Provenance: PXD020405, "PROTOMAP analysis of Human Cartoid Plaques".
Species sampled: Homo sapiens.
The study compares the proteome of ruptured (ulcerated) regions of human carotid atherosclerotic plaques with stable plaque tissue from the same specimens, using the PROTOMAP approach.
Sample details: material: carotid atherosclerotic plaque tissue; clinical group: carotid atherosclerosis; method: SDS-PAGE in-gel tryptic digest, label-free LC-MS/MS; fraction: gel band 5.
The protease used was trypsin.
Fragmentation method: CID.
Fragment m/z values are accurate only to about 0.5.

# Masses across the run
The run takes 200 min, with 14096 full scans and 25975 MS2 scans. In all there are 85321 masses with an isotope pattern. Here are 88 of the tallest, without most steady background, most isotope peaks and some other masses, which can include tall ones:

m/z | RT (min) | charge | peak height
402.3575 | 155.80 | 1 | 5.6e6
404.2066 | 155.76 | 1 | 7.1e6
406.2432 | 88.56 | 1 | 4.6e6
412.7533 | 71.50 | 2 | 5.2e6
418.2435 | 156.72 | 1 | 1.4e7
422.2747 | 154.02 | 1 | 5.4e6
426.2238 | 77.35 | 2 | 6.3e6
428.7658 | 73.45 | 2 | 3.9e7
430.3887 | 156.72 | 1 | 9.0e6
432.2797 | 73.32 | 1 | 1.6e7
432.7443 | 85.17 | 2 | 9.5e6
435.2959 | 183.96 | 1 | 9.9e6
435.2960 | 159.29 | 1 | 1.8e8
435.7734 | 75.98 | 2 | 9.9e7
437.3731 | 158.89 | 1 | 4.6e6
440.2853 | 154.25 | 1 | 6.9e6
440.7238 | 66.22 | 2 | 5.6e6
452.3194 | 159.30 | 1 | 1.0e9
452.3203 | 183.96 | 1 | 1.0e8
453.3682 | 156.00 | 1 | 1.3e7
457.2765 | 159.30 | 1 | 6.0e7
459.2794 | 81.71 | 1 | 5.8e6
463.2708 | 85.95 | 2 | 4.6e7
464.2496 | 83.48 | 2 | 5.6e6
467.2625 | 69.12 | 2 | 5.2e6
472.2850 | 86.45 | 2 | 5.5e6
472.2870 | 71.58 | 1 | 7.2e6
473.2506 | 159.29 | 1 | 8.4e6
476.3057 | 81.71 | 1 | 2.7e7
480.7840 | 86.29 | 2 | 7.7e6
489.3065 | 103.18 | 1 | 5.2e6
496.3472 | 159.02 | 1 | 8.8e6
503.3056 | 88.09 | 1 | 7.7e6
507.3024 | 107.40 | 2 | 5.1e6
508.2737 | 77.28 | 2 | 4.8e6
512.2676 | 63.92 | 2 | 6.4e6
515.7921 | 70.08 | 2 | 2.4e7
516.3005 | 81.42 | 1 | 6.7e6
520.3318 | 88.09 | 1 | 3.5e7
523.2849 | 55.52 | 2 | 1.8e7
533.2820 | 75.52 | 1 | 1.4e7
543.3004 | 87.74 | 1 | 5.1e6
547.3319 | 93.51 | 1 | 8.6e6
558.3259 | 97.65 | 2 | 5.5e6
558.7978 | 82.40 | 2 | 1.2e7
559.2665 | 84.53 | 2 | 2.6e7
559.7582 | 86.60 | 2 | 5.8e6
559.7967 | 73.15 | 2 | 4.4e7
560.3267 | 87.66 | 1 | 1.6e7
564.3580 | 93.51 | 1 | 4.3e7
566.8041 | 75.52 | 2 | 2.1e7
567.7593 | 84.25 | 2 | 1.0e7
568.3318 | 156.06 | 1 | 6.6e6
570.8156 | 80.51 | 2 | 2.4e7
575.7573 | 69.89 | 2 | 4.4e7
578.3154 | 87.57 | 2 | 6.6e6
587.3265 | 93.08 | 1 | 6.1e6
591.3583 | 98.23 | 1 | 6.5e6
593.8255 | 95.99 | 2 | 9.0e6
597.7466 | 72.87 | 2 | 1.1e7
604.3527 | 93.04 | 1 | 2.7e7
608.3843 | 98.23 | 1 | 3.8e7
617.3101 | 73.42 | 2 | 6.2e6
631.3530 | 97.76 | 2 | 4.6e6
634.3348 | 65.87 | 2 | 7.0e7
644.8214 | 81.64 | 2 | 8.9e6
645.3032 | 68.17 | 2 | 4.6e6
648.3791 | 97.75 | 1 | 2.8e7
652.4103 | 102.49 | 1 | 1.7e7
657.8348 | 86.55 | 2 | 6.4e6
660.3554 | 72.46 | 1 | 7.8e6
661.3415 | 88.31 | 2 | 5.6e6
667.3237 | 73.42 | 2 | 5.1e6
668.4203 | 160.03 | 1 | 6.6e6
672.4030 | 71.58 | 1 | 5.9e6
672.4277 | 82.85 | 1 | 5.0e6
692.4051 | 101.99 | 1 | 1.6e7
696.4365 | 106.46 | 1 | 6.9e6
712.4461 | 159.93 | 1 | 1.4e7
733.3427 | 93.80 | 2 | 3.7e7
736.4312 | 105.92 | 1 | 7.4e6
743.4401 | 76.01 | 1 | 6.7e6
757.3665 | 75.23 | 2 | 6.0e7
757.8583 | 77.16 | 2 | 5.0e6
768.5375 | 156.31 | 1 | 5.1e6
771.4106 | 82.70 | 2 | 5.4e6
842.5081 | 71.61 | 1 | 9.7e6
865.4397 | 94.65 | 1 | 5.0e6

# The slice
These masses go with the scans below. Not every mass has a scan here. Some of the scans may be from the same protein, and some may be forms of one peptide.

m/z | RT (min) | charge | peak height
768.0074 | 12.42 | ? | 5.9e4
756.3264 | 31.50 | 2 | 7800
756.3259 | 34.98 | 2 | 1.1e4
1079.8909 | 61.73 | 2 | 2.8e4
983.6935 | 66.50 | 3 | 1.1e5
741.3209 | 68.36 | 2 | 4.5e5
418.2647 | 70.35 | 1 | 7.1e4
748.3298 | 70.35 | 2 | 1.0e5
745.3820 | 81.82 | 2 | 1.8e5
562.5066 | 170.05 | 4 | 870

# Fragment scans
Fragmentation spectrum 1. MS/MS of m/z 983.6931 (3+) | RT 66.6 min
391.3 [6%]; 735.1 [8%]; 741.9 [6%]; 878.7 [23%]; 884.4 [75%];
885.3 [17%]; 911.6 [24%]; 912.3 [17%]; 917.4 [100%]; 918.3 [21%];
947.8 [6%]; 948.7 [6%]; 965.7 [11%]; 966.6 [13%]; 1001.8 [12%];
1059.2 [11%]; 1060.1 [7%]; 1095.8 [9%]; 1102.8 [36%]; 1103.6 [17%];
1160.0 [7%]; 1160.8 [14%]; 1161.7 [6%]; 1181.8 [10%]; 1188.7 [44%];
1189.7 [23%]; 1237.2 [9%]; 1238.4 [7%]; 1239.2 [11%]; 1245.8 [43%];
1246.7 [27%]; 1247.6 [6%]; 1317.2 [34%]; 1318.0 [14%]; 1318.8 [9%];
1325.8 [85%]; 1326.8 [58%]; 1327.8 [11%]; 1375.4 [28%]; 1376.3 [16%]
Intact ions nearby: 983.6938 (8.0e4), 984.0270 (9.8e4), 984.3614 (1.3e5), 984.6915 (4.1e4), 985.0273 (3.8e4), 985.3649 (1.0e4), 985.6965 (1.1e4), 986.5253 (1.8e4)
Marked peaks: -
Putative IDs: unknown

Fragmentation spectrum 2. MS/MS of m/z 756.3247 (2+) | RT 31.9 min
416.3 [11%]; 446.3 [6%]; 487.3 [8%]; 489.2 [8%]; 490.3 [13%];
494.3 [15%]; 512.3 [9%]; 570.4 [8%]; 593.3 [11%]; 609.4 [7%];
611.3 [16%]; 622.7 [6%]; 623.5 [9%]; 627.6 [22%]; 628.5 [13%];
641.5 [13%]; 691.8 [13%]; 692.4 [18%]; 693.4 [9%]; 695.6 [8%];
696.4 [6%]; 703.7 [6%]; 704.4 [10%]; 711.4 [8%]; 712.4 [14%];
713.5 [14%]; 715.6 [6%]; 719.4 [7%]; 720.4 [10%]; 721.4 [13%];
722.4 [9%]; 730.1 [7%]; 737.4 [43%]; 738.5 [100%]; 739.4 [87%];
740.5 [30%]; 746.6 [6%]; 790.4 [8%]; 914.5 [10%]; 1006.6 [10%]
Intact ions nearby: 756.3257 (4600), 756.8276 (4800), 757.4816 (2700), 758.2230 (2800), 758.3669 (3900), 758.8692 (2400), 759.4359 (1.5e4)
Marked peaks:
416.3: y4+
487.3: y5+ +A
790.4: y7+ +C(pam)E
1006.6: y9+ +SE
593.3: b5+
489.2: b4-NH3+
704.4: b6-H2O+
Putative IDs:
1. EQTM(ox)SEC(pam)EAGALR | 40%
2. none of these | 60%

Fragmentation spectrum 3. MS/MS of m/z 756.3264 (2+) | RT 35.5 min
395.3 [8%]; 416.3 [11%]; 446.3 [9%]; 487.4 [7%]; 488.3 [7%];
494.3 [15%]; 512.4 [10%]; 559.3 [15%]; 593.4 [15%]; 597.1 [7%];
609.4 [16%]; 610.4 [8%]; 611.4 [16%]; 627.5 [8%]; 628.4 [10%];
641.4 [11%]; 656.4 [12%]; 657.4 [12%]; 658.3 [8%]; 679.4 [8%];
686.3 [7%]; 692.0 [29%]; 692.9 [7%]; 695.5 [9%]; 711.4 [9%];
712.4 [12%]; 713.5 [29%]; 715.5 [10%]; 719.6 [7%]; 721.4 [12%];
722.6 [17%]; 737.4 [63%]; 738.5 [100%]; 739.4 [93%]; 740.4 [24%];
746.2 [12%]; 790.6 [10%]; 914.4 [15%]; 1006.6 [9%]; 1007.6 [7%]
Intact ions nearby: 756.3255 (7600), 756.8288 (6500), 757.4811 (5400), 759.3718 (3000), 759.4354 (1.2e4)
Marked peaks:
416.3: y4+
487.4: y5+ +A
790.6: y7+ +C(cam)E(me)
1006.6: y9+ +SE
692.0: y12++ +QTM(ox)
593.4: b5+
722.6: b6+ +E
488.3: b4-H2O+
Putative IDs:
1. EQTM(ox)SEC(cam)E(me)AGALR | 80%
2. EQTM(ox)SE(me)C(cam)EAGALR | 10%
Localization is not certain.

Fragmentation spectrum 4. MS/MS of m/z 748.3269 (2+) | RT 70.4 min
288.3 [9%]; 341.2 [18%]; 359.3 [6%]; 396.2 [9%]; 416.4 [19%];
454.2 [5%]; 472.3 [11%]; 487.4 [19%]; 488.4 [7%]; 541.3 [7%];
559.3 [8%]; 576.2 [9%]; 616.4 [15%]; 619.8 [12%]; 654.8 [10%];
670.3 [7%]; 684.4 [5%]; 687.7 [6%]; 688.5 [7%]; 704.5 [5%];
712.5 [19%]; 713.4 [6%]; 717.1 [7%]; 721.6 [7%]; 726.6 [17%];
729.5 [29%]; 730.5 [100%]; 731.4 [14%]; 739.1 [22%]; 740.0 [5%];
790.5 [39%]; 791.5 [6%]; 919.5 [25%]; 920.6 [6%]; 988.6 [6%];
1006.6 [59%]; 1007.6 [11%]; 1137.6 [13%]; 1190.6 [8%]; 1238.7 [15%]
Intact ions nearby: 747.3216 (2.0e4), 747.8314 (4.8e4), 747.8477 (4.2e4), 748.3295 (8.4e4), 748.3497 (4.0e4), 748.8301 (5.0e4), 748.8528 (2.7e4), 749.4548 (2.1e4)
Marked peaks:
288.3: y2+ +LR
416.4: y4+ +GA
487.4: y5+ +A
616.4: y6+ +E
790.5: y7+ +C(pam)
919.5: y8+ +E
1006.6: y9+ +S
1137.6: y10+ +M
1238.7: y11+ +T
619.8: y11++
988.6: y9-H2O+
341.2: b3-H2O+
472.3: b4-H2O+
559.3: b5-H2O+
688.5: b6-H2O+
1190.6: b11-H2O+
488.4: y5+ isotope
791.5: y7+ isotope
920.6: y8+ isotope
1007.6: y9+ isotope
Putative IDs:
1. EQTMSEC(pam)EAGALR | 70%
2. none of these | 30%

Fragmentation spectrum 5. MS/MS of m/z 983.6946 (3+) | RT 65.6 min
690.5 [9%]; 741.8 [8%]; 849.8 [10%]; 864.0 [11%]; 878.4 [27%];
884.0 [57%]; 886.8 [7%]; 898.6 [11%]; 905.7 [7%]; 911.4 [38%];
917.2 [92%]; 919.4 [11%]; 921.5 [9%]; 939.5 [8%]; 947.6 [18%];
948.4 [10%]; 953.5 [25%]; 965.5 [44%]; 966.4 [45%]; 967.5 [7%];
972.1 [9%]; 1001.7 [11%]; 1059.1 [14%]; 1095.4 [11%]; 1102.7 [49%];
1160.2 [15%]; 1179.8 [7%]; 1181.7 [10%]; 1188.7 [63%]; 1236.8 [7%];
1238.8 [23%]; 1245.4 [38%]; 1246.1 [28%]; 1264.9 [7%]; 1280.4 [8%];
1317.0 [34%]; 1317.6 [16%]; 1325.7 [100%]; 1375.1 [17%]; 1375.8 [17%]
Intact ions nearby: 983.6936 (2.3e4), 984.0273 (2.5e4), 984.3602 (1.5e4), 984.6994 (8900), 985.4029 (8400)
Marked peaks:
965.5: y7+
741.8: y12++
864.0: y14++ +ED
921.5: y15++ +D
1001.7: y16++ +C(cam)
1059.1: y17++ +D
1102.7: y18++ +S
1160.2: y19++ +D
1188.7: y20++ +G
1245.4: y21++ +N
1325.7: y22++ +C(cam)
884.0: y22+++
1375.1: y23++ +V
917.2: y23+++
1280.4: b22++
Putative IDs:
1. SLVC(cam)NGDSDC(cam)DEDSADEDRC(cam)ED(me)SER | 15%
2. SLVC(cam)NGDSDC(cam)DEDSAD(me)EDRC(cam)EDSER | 10%
3. SLVC(cam)NGDSDC(cam)DEDSADED(me)RC(cam)EDSER | 10%
4. SLVC(cam)NGDSDC(cam)DEDSADEDRC(cam)E(me)DSER | 10%
5. none of these | 55%
Localization is not certain.

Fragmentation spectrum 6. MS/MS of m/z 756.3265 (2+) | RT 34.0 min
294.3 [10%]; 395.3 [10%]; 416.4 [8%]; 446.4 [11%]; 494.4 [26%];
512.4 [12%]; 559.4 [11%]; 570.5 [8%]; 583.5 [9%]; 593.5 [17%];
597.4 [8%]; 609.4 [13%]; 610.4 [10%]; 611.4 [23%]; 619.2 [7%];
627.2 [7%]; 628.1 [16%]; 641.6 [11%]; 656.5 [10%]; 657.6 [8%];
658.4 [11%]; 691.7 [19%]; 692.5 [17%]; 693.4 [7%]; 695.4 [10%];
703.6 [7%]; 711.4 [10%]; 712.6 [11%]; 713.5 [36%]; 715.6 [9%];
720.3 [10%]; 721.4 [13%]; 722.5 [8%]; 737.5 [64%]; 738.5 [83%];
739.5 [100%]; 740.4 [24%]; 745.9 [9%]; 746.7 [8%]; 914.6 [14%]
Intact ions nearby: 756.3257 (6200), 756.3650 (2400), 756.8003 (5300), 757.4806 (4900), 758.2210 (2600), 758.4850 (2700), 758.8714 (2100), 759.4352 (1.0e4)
Marked peaks: -
Putative IDs: no reliable match

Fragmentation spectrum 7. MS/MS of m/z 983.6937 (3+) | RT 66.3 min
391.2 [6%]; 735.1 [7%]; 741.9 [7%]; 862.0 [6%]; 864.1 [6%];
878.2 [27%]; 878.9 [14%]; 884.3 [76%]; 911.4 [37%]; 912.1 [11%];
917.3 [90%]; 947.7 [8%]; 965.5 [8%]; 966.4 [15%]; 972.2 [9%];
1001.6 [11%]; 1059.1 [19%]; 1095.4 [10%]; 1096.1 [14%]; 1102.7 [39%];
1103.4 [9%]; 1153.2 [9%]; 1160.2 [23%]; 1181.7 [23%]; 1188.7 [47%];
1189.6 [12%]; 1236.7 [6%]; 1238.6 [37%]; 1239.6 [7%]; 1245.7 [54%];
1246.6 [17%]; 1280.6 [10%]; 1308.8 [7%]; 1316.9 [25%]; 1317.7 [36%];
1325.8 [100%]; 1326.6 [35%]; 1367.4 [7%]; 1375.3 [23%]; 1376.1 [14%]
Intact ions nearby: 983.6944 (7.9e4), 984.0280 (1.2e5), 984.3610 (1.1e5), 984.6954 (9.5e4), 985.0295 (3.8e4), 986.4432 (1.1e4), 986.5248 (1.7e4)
Marked peaks: -
Putative IDs: not identified

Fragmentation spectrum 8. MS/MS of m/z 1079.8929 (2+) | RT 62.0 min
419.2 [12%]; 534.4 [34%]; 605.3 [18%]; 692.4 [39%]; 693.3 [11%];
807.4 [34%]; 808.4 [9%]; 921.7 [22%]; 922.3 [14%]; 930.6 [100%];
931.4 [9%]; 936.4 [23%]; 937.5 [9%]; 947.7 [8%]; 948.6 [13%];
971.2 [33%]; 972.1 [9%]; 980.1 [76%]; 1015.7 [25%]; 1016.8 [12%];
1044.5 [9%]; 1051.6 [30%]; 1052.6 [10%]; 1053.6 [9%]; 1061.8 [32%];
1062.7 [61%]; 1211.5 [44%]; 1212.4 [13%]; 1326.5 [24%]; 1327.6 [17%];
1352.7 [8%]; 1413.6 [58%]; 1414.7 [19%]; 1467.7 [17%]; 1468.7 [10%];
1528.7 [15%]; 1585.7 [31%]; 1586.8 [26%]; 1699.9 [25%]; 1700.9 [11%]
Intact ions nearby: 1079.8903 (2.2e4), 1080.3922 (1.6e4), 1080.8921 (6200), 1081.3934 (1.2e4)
Marked peaks:
419.2: y3+ +EDR
534.4: y4+ +D
605.3: y5+ +A
692.4: y6+ +S
807.4: y7+ +D
936.4: y8+ +E
1051.6: y9+ +D
1211.5: y10+ +C(cam)
1326.5: y11+ +D
1413.6: y12+ +S
1528.7: y13+ +D
1585.7: y14+ +G
1699.9: y15+ +N
980.1: y17++ +VC(cam)
948.6: b9+
1352.7: b12+ +C(cam)DE
1467.7: b13+ +D
921.7: y16-H2O++
971.2: y17-H2O++
930.6: y16++ or b9-H2O+
693.3: y6+ isotope
808.4: y7+ isotope
937.5: y8+ isotope
1052.6: y9+ isotope
1212.4: y10+ isotope
1327.6: y11+ isotope
1414.7: y12+ isotope
1468.7: b13+ isotope
1586.8: y14+ isotope
1700.9: y15+ isotope
Putative IDs:
1. SLVC(cam)NGDSDC(cam)DEDSADEDR | 99%

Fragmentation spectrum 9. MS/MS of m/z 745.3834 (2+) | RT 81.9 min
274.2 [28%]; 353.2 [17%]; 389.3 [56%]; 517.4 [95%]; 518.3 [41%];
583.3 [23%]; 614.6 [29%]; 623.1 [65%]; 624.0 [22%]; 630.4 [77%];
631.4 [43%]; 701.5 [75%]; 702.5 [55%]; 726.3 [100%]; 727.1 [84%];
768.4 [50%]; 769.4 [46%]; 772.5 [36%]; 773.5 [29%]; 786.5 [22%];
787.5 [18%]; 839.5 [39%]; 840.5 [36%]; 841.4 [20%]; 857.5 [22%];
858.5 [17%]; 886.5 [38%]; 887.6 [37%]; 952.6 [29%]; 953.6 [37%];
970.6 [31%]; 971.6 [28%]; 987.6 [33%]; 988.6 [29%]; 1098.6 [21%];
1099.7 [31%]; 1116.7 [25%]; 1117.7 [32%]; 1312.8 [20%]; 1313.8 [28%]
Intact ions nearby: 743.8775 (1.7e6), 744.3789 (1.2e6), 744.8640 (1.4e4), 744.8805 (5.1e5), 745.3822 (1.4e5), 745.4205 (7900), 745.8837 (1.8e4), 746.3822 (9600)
Marked peaks:
614.6: b5+
987.6: b8+ +IME
Putative IDs:
1. (pyro)-QFLIEIMEINEK | 65%
2. SDQNLQTALELTR picked at isotope +1 | 15%
3. none of these | 20%
More than one sequence is compatible with the scan.

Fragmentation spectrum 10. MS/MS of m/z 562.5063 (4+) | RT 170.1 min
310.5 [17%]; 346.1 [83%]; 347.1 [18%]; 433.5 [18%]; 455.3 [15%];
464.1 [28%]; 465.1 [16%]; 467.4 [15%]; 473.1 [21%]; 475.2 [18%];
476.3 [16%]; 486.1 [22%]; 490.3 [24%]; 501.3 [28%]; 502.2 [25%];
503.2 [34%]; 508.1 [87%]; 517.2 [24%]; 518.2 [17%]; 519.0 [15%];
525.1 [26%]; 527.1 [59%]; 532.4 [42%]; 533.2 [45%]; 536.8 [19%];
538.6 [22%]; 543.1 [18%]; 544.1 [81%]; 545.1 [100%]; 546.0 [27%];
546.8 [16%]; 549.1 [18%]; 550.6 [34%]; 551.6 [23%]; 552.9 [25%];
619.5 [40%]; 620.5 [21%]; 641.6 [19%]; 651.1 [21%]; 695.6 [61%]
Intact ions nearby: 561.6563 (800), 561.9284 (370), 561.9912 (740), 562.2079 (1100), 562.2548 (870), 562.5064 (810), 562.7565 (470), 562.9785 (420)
Marked peaks:
549.1: y4+
475.2: b4+
532.4: b5+ +G
Putative IDs:
1. DAC(cam)KGDSGGPLVC(cam)KHN(deam)GMWR picked at isotope +1 | 20%
2. DAC(cam)KGDSGGPLVC(cam)KHNGMWR picked at isotope +2 | 10%
3. none of these | 70%
A deamidated peptide is hard to tell from a heavier isotope of the unmodified one.

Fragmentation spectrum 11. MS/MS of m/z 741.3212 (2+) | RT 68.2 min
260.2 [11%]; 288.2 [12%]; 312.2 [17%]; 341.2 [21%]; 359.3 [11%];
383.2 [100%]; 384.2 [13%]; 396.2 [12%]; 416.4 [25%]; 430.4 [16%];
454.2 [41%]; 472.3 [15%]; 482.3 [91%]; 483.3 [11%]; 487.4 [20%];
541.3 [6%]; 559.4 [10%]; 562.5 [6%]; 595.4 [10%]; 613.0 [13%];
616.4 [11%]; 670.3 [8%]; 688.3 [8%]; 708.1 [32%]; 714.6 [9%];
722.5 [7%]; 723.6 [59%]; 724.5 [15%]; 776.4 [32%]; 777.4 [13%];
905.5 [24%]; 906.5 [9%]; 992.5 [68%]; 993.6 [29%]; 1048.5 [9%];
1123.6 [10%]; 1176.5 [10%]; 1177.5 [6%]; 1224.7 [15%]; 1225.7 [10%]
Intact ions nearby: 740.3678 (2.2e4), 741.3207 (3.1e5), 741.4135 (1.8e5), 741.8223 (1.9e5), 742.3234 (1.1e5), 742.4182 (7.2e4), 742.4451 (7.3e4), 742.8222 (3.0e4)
Marked peaks:
288.2: y2+ +LR
359.3: y3+ +A
416.4: y4+ +G
487.4: y5+ +A
616.4: y6+ +E
776.4: y7+ +C(cam)
905.5: y8+ +E
992.5: y9+ +S
1123.6: y10+ +M
562.5: y10++
1224.7: y11+ +T
613.0: y11++
341.2: b3-H2O+
472.3: b4-H2O+
559.4: b5-H2O+
688.3: b6-H2O+
1048.5: b9-H2O+
1176.5: b11-H2O+
777.4: y7+ isotope
906.5: y8+ isotope
993.6: y9+ isotope
1225.7: y11+ isotope
Putative IDs:
1. EQTMSEC(cam)EAGALR | 99%

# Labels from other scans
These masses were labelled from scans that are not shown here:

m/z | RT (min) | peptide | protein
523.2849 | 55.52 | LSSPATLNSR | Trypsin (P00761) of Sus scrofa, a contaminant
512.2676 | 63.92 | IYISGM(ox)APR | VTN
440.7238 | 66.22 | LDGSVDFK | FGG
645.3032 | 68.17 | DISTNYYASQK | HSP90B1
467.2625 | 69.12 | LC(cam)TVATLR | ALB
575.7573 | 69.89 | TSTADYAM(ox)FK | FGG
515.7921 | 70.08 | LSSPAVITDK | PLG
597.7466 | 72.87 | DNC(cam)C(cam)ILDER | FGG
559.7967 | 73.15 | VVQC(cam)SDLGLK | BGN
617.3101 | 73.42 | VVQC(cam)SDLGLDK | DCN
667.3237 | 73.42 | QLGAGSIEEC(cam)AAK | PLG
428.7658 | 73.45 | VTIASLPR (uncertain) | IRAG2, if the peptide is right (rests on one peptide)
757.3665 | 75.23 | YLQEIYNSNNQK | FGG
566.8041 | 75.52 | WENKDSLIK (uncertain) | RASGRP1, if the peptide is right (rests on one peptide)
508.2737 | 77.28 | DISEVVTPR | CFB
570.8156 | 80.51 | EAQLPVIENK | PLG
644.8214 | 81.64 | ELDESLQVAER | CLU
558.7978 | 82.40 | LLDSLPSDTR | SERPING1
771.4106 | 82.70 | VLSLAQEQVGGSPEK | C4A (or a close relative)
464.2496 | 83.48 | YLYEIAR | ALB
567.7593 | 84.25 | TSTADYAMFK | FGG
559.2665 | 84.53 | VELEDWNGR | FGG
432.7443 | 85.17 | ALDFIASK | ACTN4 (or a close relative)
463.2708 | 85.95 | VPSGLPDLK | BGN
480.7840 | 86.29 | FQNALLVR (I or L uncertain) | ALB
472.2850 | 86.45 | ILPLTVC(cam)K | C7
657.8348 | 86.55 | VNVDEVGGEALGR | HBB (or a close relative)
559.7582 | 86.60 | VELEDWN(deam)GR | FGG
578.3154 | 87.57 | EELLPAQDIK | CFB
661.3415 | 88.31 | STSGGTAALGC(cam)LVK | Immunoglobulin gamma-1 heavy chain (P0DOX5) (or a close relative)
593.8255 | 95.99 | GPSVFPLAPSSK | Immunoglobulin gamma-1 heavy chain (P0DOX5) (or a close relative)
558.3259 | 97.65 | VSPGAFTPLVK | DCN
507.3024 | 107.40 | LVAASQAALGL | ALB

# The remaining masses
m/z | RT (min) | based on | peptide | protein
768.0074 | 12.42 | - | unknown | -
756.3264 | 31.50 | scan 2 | EQTM(ox)SEC(pam)EAGALR (only a guess) | C7, if the peptide is right
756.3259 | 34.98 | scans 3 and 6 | EQTM(ox)SEC(cam)E(me)AGALR (site uncertain) | C7
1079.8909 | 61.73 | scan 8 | SLVC(cam)NGDSDC(cam)DEDSADEDR | C7
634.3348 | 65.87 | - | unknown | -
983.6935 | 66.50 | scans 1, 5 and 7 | SLVC(cam)NGDSDC(cam)DEDSADEDRC(cam)ED(me)SER (only a guess) | C7, if the peptide is right
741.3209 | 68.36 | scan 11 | EQTMSEC(cam)EAGALR | C7
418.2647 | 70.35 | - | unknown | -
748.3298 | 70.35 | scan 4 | EQTMSEC(pam)EAGALR (uncertain) | C7, if the peptide is right
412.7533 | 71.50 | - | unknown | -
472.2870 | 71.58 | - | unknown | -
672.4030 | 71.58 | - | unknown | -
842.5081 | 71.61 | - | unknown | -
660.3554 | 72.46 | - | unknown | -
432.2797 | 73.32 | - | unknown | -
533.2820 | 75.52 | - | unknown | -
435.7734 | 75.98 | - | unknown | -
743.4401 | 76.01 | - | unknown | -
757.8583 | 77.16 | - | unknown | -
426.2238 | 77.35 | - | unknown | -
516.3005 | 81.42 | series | probably an ethoxylated polymer, in a series with steps of C2H4O | -
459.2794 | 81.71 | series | probably an ethoxylated polymer, in a series with steps of C2H4O | -
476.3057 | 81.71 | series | probably an ethoxylated polymer, in a series with steps of C2H4O | -
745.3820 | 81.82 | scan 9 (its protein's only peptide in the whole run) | (pyro)-QFLIEIMEINEK (uncertain) | HSCB, if the peptide is right (rests on one peptide)
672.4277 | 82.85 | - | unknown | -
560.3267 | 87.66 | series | probably an ethoxylated polymer, in a series with steps of C2H4O | -
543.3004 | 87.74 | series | probably an ethoxylated polymer, in a series with steps of C2H4O | -
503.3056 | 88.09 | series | probably an ethoxylated polymer, in a series with steps of C2H4O | -
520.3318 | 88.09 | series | probably an ethoxylated polymer, in a series with steps of C2H4O | -
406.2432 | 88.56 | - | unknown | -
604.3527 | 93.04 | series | probably an ethoxylated polymer, in a series with steps of C2H4O | -
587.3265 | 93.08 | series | probably an ethoxylated polymer, in a series with steps of C2H4O | -
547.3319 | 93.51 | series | probably an ethoxylated polymer, in a series with steps of C2H4O | -
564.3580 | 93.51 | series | probably an ethoxylated polymer, in a series with steps of C2H4O | -
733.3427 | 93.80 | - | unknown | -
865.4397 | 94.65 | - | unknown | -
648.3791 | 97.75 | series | probably an ethoxylated polymer, in a series with steps of C2H4O | -
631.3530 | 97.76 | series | probably an ethoxylated polymer, in a series with steps of C2H4O | -
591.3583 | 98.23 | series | probably an ethoxylated polymer, in a series with steps of C2H4O | -
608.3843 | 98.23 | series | probably an ethoxylated polymer, in a series with steps of C2H4O | -
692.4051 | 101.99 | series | probably an ethoxylated polymer, in a series with steps of C2H4O | -
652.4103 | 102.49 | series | probably an ethoxylated polymer, in a series with steps of C2H4O | -
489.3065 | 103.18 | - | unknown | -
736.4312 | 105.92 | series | probably an ethoxylated polymer, in a series with steps of C2H4O | -
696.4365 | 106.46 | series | probably an ethoxylated polymer, in a series with steps of C2H4O | -
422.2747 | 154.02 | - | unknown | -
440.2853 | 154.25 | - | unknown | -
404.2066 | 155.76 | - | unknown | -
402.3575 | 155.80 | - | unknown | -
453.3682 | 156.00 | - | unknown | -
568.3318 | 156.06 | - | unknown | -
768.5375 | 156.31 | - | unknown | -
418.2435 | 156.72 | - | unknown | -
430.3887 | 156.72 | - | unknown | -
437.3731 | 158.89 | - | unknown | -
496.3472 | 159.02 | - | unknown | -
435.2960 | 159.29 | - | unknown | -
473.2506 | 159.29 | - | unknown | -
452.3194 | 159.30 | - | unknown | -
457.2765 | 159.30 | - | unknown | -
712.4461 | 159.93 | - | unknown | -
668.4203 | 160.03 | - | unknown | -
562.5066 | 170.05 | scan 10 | DAC(cam)KGDSGGPLVC(cam)KHN(deam)GMWR picked at isotope +1 (only a guess) | KLKB1, if the peptide is right
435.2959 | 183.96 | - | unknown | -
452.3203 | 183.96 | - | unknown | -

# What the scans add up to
- Scans 3, 8 and 11: 2 peptides of Complement component C7 (C7, P10643). These scans cover residues 100-118 and 812-824 of its 843 residues. Scans 2, 4 and 5 may belong here too.